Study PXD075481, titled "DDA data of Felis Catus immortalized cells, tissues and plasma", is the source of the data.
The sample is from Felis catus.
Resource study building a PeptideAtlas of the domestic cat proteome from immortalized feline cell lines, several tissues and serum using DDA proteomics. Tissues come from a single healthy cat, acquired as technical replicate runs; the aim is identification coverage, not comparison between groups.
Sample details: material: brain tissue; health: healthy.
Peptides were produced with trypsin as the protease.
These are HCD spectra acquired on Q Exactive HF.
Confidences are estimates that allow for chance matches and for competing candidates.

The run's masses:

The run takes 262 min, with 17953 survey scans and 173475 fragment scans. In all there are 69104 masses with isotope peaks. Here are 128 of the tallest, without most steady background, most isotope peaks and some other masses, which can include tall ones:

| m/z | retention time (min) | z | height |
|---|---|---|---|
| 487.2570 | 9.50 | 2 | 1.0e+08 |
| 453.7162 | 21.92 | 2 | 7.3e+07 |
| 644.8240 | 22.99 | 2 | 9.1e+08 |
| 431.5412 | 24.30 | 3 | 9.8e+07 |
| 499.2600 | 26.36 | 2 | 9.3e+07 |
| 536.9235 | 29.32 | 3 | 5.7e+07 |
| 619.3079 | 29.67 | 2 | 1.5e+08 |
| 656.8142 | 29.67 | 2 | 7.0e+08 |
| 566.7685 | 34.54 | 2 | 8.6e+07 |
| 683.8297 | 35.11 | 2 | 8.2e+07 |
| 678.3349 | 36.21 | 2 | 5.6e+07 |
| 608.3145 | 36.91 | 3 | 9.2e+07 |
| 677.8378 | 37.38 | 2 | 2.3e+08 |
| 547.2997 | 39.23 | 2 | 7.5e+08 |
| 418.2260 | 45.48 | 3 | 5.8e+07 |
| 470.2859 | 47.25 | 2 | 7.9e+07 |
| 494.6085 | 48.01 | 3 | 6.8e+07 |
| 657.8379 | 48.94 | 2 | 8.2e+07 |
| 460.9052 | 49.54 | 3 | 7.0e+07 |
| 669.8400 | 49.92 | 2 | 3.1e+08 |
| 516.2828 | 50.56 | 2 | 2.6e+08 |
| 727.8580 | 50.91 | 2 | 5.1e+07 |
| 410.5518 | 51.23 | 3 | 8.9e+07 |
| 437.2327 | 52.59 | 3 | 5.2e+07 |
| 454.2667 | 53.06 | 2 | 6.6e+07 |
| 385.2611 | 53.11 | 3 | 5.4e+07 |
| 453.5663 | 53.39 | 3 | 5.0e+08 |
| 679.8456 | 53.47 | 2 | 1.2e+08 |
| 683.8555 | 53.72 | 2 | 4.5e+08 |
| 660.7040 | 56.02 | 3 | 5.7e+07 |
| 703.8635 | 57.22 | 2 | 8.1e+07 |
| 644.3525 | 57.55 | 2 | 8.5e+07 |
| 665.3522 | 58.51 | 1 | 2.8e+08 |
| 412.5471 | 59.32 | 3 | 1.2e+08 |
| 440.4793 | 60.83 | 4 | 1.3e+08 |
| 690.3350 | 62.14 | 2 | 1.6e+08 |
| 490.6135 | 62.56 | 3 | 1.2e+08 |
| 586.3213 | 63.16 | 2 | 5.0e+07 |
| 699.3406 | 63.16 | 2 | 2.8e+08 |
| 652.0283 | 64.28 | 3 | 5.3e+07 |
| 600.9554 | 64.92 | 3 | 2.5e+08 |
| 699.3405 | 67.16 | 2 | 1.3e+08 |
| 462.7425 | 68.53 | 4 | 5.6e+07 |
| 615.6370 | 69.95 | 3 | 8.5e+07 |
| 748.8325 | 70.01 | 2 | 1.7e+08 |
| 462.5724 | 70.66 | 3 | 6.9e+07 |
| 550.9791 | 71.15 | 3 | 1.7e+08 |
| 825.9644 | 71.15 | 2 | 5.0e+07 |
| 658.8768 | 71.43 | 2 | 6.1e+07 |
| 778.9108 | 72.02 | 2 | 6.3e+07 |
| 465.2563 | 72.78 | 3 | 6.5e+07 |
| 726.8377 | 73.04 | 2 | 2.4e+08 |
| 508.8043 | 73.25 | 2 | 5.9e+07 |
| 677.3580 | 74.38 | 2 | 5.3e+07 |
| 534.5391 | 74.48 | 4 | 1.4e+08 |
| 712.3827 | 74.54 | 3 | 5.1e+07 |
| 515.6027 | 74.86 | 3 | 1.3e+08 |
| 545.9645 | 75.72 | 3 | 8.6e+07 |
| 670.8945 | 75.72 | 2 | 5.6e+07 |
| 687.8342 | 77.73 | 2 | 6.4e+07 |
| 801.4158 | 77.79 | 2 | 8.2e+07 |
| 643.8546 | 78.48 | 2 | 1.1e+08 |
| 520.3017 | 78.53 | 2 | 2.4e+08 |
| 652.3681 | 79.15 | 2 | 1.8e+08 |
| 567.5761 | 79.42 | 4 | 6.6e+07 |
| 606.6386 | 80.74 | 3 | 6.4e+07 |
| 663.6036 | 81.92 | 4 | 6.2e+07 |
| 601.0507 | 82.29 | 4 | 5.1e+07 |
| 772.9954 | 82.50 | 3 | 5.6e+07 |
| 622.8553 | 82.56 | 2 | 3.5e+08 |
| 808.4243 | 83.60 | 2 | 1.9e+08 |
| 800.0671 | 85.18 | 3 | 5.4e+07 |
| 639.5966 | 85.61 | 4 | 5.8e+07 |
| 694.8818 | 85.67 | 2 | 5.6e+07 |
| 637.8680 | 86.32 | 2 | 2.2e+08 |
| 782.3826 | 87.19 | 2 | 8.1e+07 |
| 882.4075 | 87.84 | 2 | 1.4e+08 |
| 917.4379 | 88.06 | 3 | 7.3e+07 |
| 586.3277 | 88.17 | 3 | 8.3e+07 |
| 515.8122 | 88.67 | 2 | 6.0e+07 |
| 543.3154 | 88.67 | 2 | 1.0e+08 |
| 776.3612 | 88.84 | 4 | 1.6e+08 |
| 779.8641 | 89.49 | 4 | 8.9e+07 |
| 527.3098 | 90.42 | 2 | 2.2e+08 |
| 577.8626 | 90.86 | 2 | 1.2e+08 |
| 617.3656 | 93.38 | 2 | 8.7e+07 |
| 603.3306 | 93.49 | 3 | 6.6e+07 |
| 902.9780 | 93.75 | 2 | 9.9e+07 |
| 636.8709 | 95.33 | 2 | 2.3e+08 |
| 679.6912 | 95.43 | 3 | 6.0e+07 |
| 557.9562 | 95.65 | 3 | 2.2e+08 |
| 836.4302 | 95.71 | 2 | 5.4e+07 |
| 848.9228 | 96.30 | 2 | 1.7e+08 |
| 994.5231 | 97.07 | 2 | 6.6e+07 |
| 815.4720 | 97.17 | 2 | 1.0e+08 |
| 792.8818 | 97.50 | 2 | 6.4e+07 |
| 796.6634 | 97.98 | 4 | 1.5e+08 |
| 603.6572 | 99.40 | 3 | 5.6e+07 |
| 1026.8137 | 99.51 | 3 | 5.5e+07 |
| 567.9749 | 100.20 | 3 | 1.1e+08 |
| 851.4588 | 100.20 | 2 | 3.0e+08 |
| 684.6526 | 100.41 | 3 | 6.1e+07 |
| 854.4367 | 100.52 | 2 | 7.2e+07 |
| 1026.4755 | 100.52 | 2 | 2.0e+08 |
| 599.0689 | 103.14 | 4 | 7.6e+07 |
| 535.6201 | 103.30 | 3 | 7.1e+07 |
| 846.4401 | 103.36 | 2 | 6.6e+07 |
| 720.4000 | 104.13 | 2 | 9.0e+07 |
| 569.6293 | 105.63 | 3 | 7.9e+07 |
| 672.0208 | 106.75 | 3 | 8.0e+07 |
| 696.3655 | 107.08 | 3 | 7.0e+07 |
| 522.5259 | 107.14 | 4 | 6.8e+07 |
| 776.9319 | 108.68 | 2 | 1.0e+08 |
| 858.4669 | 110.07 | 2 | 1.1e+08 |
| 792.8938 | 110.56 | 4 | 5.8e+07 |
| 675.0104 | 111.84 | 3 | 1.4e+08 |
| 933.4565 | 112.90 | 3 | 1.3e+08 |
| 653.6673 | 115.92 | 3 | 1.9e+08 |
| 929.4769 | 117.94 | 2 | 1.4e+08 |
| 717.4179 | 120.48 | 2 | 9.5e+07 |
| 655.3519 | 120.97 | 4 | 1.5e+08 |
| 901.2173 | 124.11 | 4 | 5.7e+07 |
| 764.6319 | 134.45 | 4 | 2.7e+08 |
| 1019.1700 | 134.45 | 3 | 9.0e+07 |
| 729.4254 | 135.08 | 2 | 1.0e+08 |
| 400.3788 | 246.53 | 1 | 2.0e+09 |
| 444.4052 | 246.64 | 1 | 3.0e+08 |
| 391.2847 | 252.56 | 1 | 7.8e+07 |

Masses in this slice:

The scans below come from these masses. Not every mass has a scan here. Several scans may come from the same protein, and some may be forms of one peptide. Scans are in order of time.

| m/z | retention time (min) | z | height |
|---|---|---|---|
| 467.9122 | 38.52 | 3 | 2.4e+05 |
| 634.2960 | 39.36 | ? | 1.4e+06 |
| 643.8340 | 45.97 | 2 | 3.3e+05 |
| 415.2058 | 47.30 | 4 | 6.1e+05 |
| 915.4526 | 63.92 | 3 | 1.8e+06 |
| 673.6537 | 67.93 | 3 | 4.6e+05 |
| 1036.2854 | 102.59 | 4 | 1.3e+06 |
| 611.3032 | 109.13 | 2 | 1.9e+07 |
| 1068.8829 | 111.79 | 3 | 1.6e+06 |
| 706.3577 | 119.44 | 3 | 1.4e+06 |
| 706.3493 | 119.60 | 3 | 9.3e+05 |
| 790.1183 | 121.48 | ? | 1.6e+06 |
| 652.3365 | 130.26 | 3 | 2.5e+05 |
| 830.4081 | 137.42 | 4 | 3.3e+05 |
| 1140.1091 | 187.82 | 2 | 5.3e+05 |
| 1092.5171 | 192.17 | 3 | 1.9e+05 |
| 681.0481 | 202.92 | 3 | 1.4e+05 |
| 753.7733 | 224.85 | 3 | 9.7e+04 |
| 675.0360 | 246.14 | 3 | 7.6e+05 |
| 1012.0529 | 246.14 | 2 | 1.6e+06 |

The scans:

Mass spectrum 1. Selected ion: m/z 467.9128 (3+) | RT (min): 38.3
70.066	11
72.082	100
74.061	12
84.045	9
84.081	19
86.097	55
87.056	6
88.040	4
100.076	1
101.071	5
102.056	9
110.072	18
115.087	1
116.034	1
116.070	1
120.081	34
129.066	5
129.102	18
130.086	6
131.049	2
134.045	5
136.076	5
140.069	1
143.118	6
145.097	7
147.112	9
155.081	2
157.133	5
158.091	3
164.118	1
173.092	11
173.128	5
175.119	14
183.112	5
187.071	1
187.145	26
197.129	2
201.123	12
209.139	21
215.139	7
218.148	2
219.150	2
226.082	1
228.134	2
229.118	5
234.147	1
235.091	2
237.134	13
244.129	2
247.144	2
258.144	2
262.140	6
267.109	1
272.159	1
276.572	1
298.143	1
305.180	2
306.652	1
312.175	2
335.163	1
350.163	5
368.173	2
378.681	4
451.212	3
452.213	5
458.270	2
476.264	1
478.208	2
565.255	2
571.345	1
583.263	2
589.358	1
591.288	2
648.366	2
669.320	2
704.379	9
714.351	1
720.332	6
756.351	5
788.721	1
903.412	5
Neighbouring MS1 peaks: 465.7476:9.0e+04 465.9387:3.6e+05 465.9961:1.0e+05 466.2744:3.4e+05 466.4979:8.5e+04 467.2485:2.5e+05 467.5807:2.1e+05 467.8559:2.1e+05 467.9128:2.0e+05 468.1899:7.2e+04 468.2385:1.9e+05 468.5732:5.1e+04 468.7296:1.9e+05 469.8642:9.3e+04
Assignment: AGVTAVFSGHYHR
Probability: 0.99
Protein: Serine/threonine-protein phosphatase CPPED1 (CPPED1, A0ABI7WIN5)
Fragment matches:
72.082 → immonium V
74.061 → immonium T
101.071 → a2
110.072 → immonium H
120.081 → immonium F
129.066 → b2
136.076 → immonium Y
158.091 → y1-NH3
175.119 → y1
228.134 → b3
258.144 → internal GVT
272.159 → internal VTA
298.143 → y4-NH3²⁺
306.652 → y4²⁺
312.175 → y2
335.163 → y5²⁺
378.681 → y6²⁺
452.213 → y7²⁺
669.320 → y5
756.351 → y6
903.412 → y7

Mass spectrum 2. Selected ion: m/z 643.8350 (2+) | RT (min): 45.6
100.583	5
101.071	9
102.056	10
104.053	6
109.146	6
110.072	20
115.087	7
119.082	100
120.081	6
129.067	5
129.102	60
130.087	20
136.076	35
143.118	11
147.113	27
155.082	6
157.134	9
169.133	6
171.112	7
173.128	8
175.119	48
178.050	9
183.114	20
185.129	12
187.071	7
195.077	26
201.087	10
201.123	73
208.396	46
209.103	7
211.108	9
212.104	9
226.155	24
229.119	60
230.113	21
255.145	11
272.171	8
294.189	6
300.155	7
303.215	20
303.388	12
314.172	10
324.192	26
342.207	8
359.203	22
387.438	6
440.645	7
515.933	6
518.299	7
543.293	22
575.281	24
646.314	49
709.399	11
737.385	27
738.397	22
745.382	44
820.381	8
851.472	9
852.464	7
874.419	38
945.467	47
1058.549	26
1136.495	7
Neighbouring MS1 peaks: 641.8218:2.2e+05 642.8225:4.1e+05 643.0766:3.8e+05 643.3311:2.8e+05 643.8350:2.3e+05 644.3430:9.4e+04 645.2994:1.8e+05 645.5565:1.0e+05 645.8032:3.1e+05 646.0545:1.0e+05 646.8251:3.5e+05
Assignment: EVLAEVASESPR
Probability: 0.99
Protein: Na(+)/H(+) exchange regulatory cofactor NHE-RF (SLC9A3R1, A0ABI8AF27)
Fragment matches:
102.056 → a1
143.118 → internal VA-CO
157.134 → internal LA-CO
171.112 → internal VA
175.119 → y1
185.129 → internal LA
201.087 → internal AE
201.123 → a2
211.108 → b2-H2O
229.119 → b2
255.145 → y2-NH3
272.171 → y2
300.155 → internal AEV
314.172 → internal LAE
324.192 → b3-H2O
342.207 → b3
359.203 → y3
575.281 → y5
646.314 → y6
745.382 → y7
874.419 → y8
945.467 → y9
1058.549 → y10

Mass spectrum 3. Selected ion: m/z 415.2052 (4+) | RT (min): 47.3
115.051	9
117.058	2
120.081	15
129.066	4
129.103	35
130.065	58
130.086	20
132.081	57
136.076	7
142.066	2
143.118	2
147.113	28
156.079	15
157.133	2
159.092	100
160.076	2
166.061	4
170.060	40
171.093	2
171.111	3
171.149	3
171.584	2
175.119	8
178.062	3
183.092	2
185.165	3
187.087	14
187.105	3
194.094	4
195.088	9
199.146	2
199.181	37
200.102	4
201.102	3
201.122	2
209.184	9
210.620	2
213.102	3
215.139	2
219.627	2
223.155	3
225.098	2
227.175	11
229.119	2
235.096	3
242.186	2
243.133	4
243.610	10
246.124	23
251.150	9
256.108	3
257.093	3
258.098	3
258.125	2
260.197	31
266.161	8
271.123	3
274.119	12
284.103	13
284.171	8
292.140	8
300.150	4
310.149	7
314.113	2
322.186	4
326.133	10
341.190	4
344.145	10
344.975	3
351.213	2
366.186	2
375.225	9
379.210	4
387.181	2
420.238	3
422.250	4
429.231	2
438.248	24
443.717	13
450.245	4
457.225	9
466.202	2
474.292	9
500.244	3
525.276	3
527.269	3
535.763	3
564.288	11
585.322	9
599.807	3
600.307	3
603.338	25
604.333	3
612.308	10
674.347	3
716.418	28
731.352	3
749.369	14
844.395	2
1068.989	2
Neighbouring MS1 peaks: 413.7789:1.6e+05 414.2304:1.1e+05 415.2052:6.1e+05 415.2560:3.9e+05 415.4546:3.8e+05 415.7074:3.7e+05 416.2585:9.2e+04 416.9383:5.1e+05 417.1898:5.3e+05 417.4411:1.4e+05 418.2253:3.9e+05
Assignment: WSWAGALHHSSPGHK
Probability: 0.99
Protein: MAP7 domain containing 1 (MAP7D1, A0ABI7YBN2)
Fragment matches:
129.103 → y1-H2O
130.086 → y1-NH3
147.113 → y1
159.092 → immonium W
200.102 → internal AGA
219.627 → y4²⁺
246.124 → a2
256.108 → b2-H2O
266.161 → y2-H2O
274.119 → b2
284.171 → y2
292.140 → internal PGH
322.186 → internal ALH
341.190 → y3
366.186 → y7-H2O²⁺
379.210 → internal GALH
420.238 → y4-H2O
438.248 → y4
443.717 → y8²⁺
525.276 → y5
527.269 → y10-NH3²⁺
564.288 → y11²⁺
599.807 → y12²⁺
600.307 → y12²⁺ iso1
612.308 → y6
731.352 → y7-H2O
749.369 → y7

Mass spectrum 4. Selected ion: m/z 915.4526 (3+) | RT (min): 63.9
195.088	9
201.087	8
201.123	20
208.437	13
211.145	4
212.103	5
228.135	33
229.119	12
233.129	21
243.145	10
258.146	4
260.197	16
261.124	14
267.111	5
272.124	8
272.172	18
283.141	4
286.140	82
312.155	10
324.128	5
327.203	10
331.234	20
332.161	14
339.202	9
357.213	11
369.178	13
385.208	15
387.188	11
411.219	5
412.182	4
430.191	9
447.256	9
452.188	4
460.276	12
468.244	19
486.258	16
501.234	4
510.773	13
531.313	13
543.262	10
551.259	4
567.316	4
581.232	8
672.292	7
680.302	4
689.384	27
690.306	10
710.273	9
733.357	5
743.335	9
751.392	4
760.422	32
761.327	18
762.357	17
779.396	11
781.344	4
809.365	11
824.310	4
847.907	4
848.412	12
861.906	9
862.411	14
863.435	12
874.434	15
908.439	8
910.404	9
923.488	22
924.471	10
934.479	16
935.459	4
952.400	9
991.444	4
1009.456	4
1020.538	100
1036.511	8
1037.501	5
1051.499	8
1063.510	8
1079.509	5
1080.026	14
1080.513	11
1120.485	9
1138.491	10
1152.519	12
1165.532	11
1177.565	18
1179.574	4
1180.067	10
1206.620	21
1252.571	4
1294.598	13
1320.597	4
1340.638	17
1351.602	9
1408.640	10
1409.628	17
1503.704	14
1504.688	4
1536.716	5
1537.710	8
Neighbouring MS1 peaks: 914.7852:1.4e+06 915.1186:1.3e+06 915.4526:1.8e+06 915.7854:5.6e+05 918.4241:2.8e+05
Assignment: no peptide assigned
A peptide near this m/z would explain some peaks: INVYYNEATGGNYVPR (2+, m/z 915.45): b2 228.135, y2 272.172, b3 327.203, y8 863.435, y9 934.479, y10 1063.510, y11 1177.565

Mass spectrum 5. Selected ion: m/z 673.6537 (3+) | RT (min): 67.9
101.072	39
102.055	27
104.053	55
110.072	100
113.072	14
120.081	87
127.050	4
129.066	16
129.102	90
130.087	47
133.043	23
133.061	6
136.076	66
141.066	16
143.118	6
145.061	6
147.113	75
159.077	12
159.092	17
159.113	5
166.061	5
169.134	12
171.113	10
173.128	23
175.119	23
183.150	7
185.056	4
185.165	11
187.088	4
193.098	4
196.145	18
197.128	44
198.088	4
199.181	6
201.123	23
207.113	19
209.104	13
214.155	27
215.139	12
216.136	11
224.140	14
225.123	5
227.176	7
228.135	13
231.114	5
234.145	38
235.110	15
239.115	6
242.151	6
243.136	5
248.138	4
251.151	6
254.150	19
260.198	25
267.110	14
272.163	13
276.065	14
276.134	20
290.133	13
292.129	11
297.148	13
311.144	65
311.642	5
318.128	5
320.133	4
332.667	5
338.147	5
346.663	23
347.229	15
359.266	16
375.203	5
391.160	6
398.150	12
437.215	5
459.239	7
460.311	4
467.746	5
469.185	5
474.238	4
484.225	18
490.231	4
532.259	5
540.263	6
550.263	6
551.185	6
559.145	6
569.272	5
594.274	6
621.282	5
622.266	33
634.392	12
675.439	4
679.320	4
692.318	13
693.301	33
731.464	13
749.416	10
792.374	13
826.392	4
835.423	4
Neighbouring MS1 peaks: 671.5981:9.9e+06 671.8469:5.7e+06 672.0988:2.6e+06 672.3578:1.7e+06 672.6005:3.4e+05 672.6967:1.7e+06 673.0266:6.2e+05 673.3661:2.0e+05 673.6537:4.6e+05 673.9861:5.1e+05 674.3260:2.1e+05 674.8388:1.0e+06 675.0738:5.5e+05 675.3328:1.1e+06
Assignment: QLMEHAVEGDC(cam)DFQVLK
Probability: 0.90
Protein: Alpha-2-HS-glycoprotein (AHSG, A0ABI7YYG7)
Fragment matches:
101.072 → a1
102.055 → immonium E
104.053 → immonium M
110.072 → immonium H
120.081 → immonium F
129.102 → y1-H2O
130.087 → y1-NH3
133.043 → immonium C(cam)
143.118 → internal AV-CO
147.113 → y1
171.113 → internal AV
209.104 → internal HA
214.155 → a2
224.140 → b2-H2O
225.123 → b2-NH3
228.135 → internal QV
239.115 → internal EH-CO
242.151 → b2
248.138 → internal FQ-CO
260.198 → y2
267.110 → internal EH
276.065 → internal DC(cam)
276.134 → internal FQ
311.144 → b5-H2O²⁺
338.147 → internal EHA
346.663 → b6-H2O²⁺
359.266 → y3
375.203 → internal FQV
391.160 → internal DFQ
398.150 → internal MEH
437.215 → internal EHAV
469.185 → internal MEHA
484.225 → b4-H2O
490.231 → internal DFQV
621.282 → b5-H2O
622.266 → b5-NH3
634.392 → y5
692.318 → b6-H2O
693.301 → b6-NH3
749.416 → y6
792.374 → b7-NH3

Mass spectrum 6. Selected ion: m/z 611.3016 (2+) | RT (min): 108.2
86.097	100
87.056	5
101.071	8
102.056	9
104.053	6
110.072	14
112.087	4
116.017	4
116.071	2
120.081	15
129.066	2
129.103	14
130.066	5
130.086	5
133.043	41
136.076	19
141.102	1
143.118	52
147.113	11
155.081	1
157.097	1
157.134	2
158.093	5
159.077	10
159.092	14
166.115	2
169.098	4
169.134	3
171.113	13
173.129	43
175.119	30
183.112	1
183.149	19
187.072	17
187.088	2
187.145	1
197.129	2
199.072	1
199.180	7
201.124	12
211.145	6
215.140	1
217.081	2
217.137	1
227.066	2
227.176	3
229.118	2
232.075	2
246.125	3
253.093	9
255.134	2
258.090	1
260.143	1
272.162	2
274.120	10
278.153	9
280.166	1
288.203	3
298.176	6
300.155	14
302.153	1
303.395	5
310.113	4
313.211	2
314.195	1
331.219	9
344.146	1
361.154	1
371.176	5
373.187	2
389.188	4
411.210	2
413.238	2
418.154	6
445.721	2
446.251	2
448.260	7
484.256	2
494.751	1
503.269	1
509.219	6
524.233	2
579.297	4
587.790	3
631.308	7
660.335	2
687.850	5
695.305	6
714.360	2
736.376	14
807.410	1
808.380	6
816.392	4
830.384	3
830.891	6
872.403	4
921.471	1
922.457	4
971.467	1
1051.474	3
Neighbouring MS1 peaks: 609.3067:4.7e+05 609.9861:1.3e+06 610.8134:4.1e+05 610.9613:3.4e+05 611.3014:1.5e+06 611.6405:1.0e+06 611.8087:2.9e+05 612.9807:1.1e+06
Assignment: GIEDDLMGLMK
Probability: 0.99
Protein: Serine/threonine-protein phosphatase CPPED1 (CPPED1, A0ABI7WIN5)
Fragment matches:
86.097 → immonium L/I
102.056 → immonium E
104.053 → immonium M
129.103 → y1-H2O
130.086 → y1-NH3
143.118 → a2
147.113 → y1
171.113 → b2
260.143 → y2-H2O
272.162 → a3
278.153 → y2
300.155 → b3
302.153 → internal LMG
344.146 → internal DDL
448.260 → y4
579.297 → y5
807.410 → y7
1051.474 → y9

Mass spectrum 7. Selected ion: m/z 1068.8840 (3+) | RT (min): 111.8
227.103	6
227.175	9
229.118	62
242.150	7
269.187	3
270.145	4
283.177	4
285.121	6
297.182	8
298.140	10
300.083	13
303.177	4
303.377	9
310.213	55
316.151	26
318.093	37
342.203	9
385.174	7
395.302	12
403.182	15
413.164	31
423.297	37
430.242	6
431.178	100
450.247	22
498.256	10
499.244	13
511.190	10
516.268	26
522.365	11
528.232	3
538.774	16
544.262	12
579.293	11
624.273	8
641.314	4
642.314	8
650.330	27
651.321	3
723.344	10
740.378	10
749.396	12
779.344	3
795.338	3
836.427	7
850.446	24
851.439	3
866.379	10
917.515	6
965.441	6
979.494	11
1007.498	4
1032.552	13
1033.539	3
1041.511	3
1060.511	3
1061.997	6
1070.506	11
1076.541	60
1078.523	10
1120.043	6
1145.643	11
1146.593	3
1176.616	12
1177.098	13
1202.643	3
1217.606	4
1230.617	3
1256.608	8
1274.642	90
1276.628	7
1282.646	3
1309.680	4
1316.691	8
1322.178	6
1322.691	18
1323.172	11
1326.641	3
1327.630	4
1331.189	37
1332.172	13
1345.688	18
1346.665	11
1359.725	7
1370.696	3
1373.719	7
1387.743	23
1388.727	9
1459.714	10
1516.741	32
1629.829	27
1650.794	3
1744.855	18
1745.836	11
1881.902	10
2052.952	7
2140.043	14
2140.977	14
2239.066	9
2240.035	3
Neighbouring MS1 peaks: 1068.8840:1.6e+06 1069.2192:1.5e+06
Assignment: LDSDIPLVLVSGNHDLGNAPTPETVAEFQR
Probability: 0.99
Protein: Serine/threonine-protein phosphatase CPPED1 (CPPED1, A0ABI7WIN5)
Fragment matches:
227.103 → internal PE
229.118 → b2
270.145 → internal APT
298.140 → b3-H2O
300.083 → internal DSD-H2O
303.177 → y2
310.213 → internal PLV
316.151 → b3
318.093 → internal DSD
403.182 → a4
413.164 → b4-H2O
423.297 → internal IPLV
431.178 → b4
450.247 → y3
498.256 → internal PETVA
516.268 → a5
522.365 → internal PLVLV
538.774 → y9²⁺
544.262 → b5
579.293 → y4
641.314 → b6
650.330 → y5
749.396 → y6
836.427 → b16-NH3²⁺
850.446 → y7
979.494 → y8
1061.997 → y20-NH3²⁺
1070.506 → y20²⁺
1076.541 → y9
1120.043 → y21²⁺
1217.606 → y23-NH3²⁺
1274.642 → y11
1282.646 → y24²⁺
1322.178 → y25-H2O²⁺
1322.691 → y25-NH3²⁺
1331.189 → y25²⁺
1345.688 → y12
1387.743 → y26²⁺
1459.714 → y13
1516.741 → y14
1629.829 → y15
1744.855 → y16
1881.902 → y17
2052.952 → y19
2239.066 → y21

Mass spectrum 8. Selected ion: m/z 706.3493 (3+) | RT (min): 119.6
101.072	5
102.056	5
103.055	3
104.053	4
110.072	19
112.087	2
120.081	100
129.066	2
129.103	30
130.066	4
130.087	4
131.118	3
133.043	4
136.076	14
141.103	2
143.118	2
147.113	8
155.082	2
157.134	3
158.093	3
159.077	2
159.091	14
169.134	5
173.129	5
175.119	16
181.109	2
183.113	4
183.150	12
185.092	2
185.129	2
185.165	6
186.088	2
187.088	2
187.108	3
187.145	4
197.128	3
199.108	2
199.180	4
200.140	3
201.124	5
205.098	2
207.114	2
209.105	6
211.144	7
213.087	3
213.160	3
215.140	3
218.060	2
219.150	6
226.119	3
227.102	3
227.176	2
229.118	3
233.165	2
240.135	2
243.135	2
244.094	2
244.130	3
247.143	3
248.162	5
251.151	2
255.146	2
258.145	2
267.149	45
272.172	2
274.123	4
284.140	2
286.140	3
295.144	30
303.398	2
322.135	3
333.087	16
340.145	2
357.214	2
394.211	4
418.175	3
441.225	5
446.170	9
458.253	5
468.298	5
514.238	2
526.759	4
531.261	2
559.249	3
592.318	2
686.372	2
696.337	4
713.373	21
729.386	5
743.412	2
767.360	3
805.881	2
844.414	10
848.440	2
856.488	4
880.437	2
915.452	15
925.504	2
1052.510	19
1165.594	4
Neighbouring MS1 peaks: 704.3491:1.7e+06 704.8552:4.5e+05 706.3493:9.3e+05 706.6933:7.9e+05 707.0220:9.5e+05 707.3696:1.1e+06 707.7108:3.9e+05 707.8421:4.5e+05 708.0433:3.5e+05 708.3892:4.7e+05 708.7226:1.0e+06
Assignment: FFVLC(cam)GDLIHAMPGTPWR
Probability: 0.98
Protein: Serine/threonine-protein phosphatase CPPED1 (CPPED1, A0ABI7WIN5)
Fragment matches:
104.053 → immonium M
110.072 → immonium H
112.087 → immonium R-NH3
120.081 → immonium F
133.043 → immonium C(cam)
155.082 → internal PG
158.093 → y1-NH3
159.077 → internal GT
159.091 → immonium W
175.119 → y1
181.109 → internal HA-CO
185.165 → internal VL-CO
199.108 → internal TP
199.180 → internal LI-CO
201.124 → internal DL-CO
209.105 → internal HA
213.160 → internal VL
218.060 → internal C(cam)G
219.150 → internal FV-CO
227.176 → internal LI
229.118 → internal DL
247.143 → internal FV
251.151 → internal IH
267.149 → a2
274.123 → internal LC(cam)
284.140 → internal PW
286.140 → internal GDL
295.144 → b2
333.087 → internal C(cam)GD
340.145 → internal HAM
394.211 → b3
441.225 → y3-NH3
446.170 → internal LC(cam)GD
458.253 → y3
526.759 → y9²⁺
713.373 → y6
805.881 → y14²⁺
844.414 → y7
915.452 → y8
1052.510 → y9
1165.594 → y10

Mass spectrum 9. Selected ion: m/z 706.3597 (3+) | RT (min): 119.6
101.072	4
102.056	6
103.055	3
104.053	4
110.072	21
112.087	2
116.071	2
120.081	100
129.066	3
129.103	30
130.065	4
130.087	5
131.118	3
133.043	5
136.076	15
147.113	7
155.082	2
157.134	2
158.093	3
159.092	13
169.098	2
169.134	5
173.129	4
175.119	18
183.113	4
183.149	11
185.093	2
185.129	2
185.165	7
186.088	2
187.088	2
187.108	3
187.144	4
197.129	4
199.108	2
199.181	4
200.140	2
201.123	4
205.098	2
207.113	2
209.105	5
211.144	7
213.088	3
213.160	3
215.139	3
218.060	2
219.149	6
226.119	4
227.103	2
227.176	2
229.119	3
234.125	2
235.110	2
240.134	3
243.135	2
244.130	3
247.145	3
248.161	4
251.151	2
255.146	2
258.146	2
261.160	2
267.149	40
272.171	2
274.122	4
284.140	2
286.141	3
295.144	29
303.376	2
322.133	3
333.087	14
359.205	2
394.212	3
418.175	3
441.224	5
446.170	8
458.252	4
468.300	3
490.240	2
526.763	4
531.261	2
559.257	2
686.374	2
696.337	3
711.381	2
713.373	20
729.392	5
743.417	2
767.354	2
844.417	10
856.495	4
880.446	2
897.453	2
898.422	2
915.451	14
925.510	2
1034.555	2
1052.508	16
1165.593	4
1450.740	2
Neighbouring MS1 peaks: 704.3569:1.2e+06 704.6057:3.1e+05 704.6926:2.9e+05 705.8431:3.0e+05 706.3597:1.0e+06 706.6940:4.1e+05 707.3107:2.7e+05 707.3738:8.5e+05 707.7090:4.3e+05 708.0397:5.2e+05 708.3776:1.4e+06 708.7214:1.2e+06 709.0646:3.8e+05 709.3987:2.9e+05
Same precursor as scan 8 and at about the same time. Shared peaks include that scan's y1, y3, y6, y7, y8, y9, y9²⁺ and y10.
Assignment: FFVLC(cam)GDLIHAMPGTPWR
Probability: 0.98
Protein: Serine/threonine-protein phosphatase CPPED1 (CPPED1, A0ABI7WIN5)
Fragment matches:
104.053 → immonium M
110.072 → immonium H
112.087 → immonium R-NH3
120.081 → immonium F
133.043 → immonium C(cam)
155.082 → internal PG
158.093 → y1-NH3
159.092 → immonium W
175.119 → y1
185.165 → internal VL-CO
199.108 → internal TP
199.181 → internal LI-CO
201.123 → internal DL-CO
209.105 → internal HA
213.160 → internal VL
218.060 → internal C(cam)G
219.149 → internal FV-CO
227.176 → internal LI
229.119 → internal DL
247.145 → internal FV
251.151 → internal IH
267.149 → a2
274.122 → internal LC(cam)
284.140 → internal PW
286.141 → internal GDL
295.144 → b2
333.087 → internal C(cam)GD
394.212 → b3
441.224 → y3-NH3
446.170 → internal LC(cam)GD
458.252 → y3
526.763 → y9²⁺
713.373 → y6
844.417 → y7
898.422 → y8-NH3
915.451 → y8
1052.508 → y9
1165.593 → y10
1450.740 → y13

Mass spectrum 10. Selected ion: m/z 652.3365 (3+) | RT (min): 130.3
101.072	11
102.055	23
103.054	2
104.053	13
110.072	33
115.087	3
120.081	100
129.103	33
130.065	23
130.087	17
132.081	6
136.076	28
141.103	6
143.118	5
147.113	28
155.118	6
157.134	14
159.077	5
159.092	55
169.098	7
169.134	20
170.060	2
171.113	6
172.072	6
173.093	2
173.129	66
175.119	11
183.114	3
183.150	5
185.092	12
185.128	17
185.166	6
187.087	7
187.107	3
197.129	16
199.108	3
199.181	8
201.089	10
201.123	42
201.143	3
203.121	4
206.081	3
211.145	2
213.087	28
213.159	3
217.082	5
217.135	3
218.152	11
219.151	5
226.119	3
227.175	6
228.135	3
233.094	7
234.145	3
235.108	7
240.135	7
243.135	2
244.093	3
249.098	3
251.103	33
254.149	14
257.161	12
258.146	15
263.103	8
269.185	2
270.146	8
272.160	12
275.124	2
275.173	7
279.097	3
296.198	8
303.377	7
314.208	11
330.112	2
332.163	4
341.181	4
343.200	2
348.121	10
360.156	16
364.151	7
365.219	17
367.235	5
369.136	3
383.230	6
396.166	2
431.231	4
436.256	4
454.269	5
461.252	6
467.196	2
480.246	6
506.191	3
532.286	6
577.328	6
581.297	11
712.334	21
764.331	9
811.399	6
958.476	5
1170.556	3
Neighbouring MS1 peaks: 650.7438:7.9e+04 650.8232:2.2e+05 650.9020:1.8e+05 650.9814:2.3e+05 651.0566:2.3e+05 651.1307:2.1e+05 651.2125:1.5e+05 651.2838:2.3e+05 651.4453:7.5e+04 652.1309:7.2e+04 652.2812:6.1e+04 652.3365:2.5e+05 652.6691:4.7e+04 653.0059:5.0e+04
Assignment: SLLASLAEPDFVMTDFAK
Probability: 0.99
Protein: Ubiquitin-like modifier-activating enzyme 1 (UBA1, A0ABI7WAR7)
Fragment matches:
102.055 → immonium E
104.053 → immonium M
120.081 → immonium F
129.103 → y1-H2O
130.087 → y1-NH3
147.113 → y1
173.129 → a2
183.114 → y3²⁺
201.123 → b2
218.152 → y2
254.149 → internal LAS-H2O
272.160 → internal LAS
296.198 → b3-H2O
314.208 → b3
330.112 → internal MTD-H2O
332.163 → internal VMT
343.200 → internal ASLA
348.121 → internal MTD
360.156 → internal PDF
364.151 → internal TDF
365.219 → y3
367.235 → b4-H2O
454.269 → b5-H2O
480.246 → y4
581.297 → y5
712.334 → y6
811.399 → y7
958.476 → y8
1170.556 → y10

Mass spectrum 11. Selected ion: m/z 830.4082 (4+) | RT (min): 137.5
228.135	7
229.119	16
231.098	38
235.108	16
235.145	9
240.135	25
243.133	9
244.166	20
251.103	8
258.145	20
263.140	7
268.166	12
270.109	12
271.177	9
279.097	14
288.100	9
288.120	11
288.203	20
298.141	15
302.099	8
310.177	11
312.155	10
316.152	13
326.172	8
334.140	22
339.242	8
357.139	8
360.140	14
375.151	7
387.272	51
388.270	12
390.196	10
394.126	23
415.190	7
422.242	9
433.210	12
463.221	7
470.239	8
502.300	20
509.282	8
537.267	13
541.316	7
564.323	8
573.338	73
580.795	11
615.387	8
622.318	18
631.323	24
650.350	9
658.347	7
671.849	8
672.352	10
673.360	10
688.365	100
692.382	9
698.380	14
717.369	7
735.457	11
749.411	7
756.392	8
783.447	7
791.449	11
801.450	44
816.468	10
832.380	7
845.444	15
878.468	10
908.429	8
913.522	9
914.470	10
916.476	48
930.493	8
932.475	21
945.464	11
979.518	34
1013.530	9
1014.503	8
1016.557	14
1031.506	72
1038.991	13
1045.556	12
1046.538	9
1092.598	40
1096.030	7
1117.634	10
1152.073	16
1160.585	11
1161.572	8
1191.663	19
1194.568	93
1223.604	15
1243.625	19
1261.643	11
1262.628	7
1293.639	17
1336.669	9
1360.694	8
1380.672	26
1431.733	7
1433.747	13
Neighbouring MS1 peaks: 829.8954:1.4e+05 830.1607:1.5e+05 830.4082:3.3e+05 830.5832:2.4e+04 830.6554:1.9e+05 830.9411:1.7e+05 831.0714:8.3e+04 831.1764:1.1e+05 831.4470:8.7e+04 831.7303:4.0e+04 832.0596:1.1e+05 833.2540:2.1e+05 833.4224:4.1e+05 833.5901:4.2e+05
Assignment: no reliable match

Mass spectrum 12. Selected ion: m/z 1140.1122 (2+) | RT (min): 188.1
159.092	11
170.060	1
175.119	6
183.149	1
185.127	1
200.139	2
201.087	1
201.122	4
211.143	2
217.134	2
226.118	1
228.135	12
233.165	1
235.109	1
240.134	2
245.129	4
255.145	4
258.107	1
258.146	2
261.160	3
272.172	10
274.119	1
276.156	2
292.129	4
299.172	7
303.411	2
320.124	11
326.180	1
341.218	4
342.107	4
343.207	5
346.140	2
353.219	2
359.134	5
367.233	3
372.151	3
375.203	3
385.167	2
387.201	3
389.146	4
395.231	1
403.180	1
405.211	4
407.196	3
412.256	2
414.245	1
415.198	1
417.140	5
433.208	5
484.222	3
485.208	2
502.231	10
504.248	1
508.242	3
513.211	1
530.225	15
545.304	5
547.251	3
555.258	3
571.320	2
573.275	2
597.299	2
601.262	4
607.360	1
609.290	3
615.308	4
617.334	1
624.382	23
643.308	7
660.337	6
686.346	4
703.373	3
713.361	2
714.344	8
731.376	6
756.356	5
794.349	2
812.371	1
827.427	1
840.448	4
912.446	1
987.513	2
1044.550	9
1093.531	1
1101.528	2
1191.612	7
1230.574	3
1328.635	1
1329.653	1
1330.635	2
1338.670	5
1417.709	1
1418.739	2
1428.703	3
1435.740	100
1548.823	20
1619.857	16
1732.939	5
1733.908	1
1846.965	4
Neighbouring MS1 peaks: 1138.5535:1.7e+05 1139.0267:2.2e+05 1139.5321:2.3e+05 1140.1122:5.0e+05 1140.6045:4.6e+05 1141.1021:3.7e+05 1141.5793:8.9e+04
Assignment: N(deam)GFLNLALPFFGFSEPLAAPR
Probability: 0.80
Protein: Ubiquitin-like modifier-activating enzyme 1 (UBA1, A0ABI7WAR7), if the peptide is right
Fragment matches:
175.119 → y1
183.149 → internal LP-CO
185.127 → internal LA
200.139 → internal LN-CO
211.143 → internal LP
217.134 → internal PF-CO
228.135 → internal LN
233.165 → internal FL-CO
235.109 → internal FS
240.134 → internal AAP
245.129 → internal PF
255.145 → y2-NH3
261.160 → internal FL
272.172 → y2
292.129 → a3
299.172 → internal NLA
320.124 → b3
326.180 → y3-NH3
341.218 → internal LNL
343.207 → y3
353.219 → internal PLAA
375.203 → internal FLN
405.211 → a4
412.256 → internal LNLA
414.245 → y4
415.198 → b4-H2O
433.208 → b4
530.225 → b5-NH3
547.251 → b5
607.360 → y6-NH3
624.382 → y6
643.308 → b6-NH3
660.337 → b6
703.373 → a7
713.361 → b7-H2O
714.344 → b7-NH3
731.376 → b7
827.427 → b8-NH3
840.448 → y8
987.513 → y9
1044.550 → y10
1191.612 → y11
1338.670 → y12
1417.709 → y13-H2O
1435.740 → y13
1548.823 → y14
1619.857 → y15
1732.939 → y16
1846.965 → y17

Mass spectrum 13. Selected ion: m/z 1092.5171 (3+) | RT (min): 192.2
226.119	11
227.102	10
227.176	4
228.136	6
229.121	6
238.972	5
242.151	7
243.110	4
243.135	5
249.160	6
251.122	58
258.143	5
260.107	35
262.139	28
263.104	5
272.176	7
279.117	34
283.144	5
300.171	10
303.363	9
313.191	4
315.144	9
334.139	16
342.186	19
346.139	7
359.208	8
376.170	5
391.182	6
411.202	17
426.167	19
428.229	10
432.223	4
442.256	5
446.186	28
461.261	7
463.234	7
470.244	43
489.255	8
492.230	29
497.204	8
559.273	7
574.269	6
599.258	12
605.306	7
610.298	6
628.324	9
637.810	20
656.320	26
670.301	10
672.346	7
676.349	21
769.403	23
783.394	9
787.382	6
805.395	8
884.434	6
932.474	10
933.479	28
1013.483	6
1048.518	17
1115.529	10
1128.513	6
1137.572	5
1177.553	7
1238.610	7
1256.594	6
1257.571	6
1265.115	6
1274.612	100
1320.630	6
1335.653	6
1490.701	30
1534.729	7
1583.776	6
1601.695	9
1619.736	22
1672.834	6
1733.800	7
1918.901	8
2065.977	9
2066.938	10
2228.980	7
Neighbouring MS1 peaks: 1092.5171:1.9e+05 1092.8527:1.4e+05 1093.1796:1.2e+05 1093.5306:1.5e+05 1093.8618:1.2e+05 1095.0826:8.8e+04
Assignment: FMPIMQWLYFDALECLPEDKEALTEDK
Probability: 0.99
Protein: Ubiquitin-like modifier-activating enzyme 1 (UBA1, A0ABI7WAR7)
Fragment matches:
227.102 → internal PE
243.135 → internal LE
251.122 → a2
258.143 → internal KE
260.107 → internal MQ
262.139 → y2
263.104 → internal FD
272.176 → internal WL-CO
279.117 → b2
300.171 → internal WL
315.144 → internal QW
334.139 → internal FDA
342.186 → internal MPI
376.170 → b3
391.182 → y3
426.167 → internal YFD
428.229 → internal QWL
446.186 → internal MQW
461.261 → a4
463.234 → internal WLY
470.244 → internal PIMQ
489.255 → b4
492.230 → y4
497.204 → internal YFDA
559.273 → internal IMQW
605.306 → y5
610.298 → internal WLYF
637.810 → y11²⁺
656.320 → internal PIMQW
670.301 → internal PEDKEA
676.349 → y6
769.403 → internal PIMQWL
787.382 → y7-H2O
805.395 → y7
933.479 → y8
1048.518 → y9
1177.553 → y10
1256.594 → y11-H2O
1257.571 → y11-NH3
1274.612 → y11
1490.701 → y13
1619.736 → y14
1918.901 → y17
2065.977 → y18

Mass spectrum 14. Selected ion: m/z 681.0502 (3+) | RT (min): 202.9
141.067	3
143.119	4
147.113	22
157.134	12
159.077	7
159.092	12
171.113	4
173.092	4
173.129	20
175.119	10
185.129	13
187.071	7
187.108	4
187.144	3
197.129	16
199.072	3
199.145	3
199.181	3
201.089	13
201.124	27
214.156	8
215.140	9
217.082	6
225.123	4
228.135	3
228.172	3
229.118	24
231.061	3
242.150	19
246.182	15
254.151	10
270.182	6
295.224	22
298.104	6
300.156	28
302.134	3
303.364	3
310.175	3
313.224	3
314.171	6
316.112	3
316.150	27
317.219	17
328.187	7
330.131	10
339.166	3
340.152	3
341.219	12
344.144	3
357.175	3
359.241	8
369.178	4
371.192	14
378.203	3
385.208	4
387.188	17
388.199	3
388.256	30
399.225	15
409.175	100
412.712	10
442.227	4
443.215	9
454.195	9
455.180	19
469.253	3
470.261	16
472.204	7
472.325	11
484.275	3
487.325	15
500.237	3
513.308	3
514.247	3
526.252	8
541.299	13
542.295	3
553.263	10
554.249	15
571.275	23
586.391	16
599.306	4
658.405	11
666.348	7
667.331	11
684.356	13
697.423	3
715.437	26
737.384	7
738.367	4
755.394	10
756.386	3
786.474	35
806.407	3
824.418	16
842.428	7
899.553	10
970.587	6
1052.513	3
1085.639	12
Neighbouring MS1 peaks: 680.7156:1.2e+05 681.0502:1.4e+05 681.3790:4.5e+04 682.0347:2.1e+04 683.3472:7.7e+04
Assignment: QLDDVLASIDALAEVVAAVK isolated at M+1
Probability: 0.99
Protein: FMN hydroxy acid dehydrogenase domain-containing protein (HAO2, A0ABI8A0E3)
Fragment matches:
147.113 → y1
214.156 → a2
225.123 → b2-NH3
228.172 → y2-H2O
242.150 → b2
246.182 → y2
270.182 → internal VVA
300.156 → internal IDA
314.171 → internal LAE
316.150 → internal SID
317.219 → y3
328.187 → internal DVL
330.131 → internal DDV
339.166 → b3-H2O
340.152 → b3-NH3
341.219 → internal VVAA
344.144 → internal LDD
357.175 → b3
371.192 → internal DALA
385.208 → internal ALAE
387.188 → internal ASID
388.256 → y4
399.225 → internal DVLA
443.215 → internal LDDV
454.195 → b4-H2O
455.180 → b4-NH3
472.204 → b4
487.325 → y5
553.263 → b5-H2O
554.249 → b5-NH3
571.275 → b5
586.391 → y6
666.348 → b6-H2O
667.331 → b6-NH3
684.356 → b6
697.423 → y7-H2O
715.437 → y7
737.384 → b7-H2O
738.367 → b7-NH3
755.394 → b7
786.474 → y8
824.418 → b8-H2O
842.428 → b8
899.553 → y9
970.587 → y10

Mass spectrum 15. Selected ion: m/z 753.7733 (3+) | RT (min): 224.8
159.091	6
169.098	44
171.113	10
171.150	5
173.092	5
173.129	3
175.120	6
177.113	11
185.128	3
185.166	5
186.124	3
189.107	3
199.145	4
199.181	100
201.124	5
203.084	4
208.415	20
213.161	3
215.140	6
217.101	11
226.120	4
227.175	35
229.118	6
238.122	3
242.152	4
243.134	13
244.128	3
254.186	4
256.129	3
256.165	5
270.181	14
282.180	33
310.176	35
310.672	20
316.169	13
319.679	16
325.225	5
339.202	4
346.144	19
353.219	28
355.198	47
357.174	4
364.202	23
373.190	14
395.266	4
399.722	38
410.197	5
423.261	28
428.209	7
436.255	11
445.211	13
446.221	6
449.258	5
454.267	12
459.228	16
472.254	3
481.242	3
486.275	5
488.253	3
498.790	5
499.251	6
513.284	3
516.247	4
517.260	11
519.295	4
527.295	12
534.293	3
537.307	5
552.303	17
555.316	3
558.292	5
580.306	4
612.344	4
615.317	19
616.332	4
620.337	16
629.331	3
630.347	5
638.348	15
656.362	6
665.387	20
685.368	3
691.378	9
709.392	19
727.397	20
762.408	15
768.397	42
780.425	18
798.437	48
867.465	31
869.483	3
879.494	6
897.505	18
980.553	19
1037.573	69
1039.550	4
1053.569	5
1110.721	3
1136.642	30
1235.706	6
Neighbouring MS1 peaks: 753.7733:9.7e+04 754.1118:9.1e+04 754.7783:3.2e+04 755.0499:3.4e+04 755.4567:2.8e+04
Assignment: IIPAIATTTAAVVGLVCLELYK
Probability: 0.99
Protein: Ubiquitin-like modifier-activating enzyme 1 (UBA1, A0ABI7WAR7)
Fragment matches:
199.181 → a2
226.120 → internal TAA-H2O
227.175 → b2
242.152 → internal AAV
244.128 → internal TAA
256.165 → internal AIA
270.181 → internal AVV
282.180 → internal IPA
310.176 → y2
316.169 → internal LVC
346.144 → internal CLE
353.219 → internal PAIA
373.190 → internal GLVC
395.266 → b4
423.261 → y3
445.211 → internal VCLE
454.267 → internal PAIAT
459.228 → internal CLEL
519.295 → y9²⁺
534.293 → y4-H2O
552.303 → y4
555.316 → internal PAIATT
665.387 → y5
768.397 → y6
867.465 → y7
980.553 → y8
1037.573 → y9
1136.642 → y10
1235.706 → y11

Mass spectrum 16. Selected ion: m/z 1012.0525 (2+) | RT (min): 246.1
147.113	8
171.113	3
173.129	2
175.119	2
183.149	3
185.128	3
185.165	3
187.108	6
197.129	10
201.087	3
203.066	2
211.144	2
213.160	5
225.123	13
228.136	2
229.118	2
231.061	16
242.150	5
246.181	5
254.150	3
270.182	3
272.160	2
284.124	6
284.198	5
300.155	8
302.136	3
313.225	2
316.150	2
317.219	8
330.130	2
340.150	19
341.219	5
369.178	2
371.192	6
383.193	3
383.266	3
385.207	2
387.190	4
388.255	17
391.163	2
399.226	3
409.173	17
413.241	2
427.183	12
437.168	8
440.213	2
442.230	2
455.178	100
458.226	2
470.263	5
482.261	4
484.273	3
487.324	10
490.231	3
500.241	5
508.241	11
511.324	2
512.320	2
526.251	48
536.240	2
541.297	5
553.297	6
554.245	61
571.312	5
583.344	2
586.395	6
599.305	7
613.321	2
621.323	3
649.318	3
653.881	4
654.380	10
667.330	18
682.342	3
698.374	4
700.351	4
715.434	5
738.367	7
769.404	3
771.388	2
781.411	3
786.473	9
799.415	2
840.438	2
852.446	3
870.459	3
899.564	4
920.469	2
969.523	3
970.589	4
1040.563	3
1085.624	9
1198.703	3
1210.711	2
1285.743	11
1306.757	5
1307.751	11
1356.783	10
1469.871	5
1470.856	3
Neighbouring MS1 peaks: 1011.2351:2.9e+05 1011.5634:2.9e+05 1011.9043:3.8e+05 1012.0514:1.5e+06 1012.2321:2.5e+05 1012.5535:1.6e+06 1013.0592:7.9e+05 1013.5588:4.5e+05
Assignment: (pyro)-QLDDVLASIDALAEVVAAVK
Probability: 0.99
Protein: FMN hydroxy acid dehydrogenase domain-containing protein (HAO2, A0ABI8A0E3)
Fragment matches:
147.113 → y1
171.113 → internal VA
185.128 → internal LA
185.165 → internal VL-CO
197.129 → a2
201.087 → internal AE
203.066 → internal DD-CO
213.160 → internal VL
225.123 → b2
229.118 → internal LD
231.061 → internal DD
242.150 → internal VAA
246.181 → y2
254.150 → internal LAS-H2O
270.182 → internal VVA
272.160 → internal LAS
284.198 → internal VLA
300.155 → internal IDA
316.150 → internal SID
317.219 → y3
330.130 → internal DDV
340.150 → b3
341.219 → internal VVAA
371.192 → internal DALA
385.207 → internal ALAE
387.190 → internal ASID
388.255 → y4
399.226 → internal DVLA
413.241 → internal IDAL
427.183 → a4
437.168 → b4-H2O
455.178 → b4
487.324 → y5
526.251 → a5
536.240 → b5-H2O
554.245 → b5
586.395 → y6
649.318 → b6-H2O
667.330 → b6
715.434 → y7
738.367 → b7
786.473 → y8
899.564 → y9
920.469 → b9-H2O
970.589 → y10
1085.624 → y11
1198.703 → y12
1285.743 → y13
1356.783 → y14
1469.871 → y15

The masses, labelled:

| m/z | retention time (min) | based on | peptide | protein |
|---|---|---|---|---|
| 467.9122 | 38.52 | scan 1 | AGVTAVFSGHYHR | CPPED1 |
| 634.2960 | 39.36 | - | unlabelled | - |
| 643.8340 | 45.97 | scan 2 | EVLAEVASESPR | SLC9A3R1 |
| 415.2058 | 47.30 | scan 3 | WSWAGALHHSSPGHK | MAP7D1 |
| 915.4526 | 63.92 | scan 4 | unlabelled | - |
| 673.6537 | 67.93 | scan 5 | QLMEHAVEGDC(cam)DFQVLK | AHSG |
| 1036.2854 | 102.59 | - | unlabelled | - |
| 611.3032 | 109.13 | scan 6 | GIEDDLMGLMK | CPPED1 |
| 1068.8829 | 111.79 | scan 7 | LDSDIPLVLVSGNHDLGNAPTPETVAEFQR | CPPED1 |
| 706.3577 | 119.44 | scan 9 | FFVLC(cam)GDLIHAMPGTPWR | CPPED1 |
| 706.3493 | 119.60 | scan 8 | FFVLC(cam)GDLIHAMPGTPWR | CPPED1 |
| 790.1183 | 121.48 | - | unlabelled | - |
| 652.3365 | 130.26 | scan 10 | SLLASLAEPDFVMTDFAK | UBA1 |
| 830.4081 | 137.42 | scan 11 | unlabelled | - |
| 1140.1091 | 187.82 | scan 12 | N(deam)GFLNLALPFFGFSEPLAAPR (uncertain) | UBA1, if the peptide is right |
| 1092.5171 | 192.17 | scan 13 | FMPIMQWLYFDALECLPEDKEALTEDK | UBA1 |
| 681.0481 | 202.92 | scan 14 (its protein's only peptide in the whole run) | QLDDVLASIDALAEVVAAVK isolated at M+1 | HAO2 (rests on one peptide) |
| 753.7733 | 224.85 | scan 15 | IIPAIATTTAAVVGLVCLELYK | UBA1 |
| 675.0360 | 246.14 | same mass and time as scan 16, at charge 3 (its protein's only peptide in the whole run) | (pyro)-QLDDVLASIDALAEVVAAVK | HAO2 (rests on one peptide) |
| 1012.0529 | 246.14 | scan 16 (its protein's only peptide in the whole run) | (pyro)-QLDDVLASIDALAEVVAAVK | HAO2 (rests on one peptide) |

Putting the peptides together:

- Scans 1, 6, 7, 8 and 9: 4 peptides of Serine/threonine-protein phosphatase CPPED1 (CPPED1, A0ABI7WIN5). These scans cover residues 84-101, 115-144, 237-249 and 301-311 of its 313 residues.
- Scans 10, 13 and 15: 3 peptides of Ubiquitin-like modifier-activating enzyme 1 (UBA1, A0ABI7WAR7). These scans cover residues 319-336, 431-457 and 904-925 of its 1072 residues. Scan 12 may belong here too.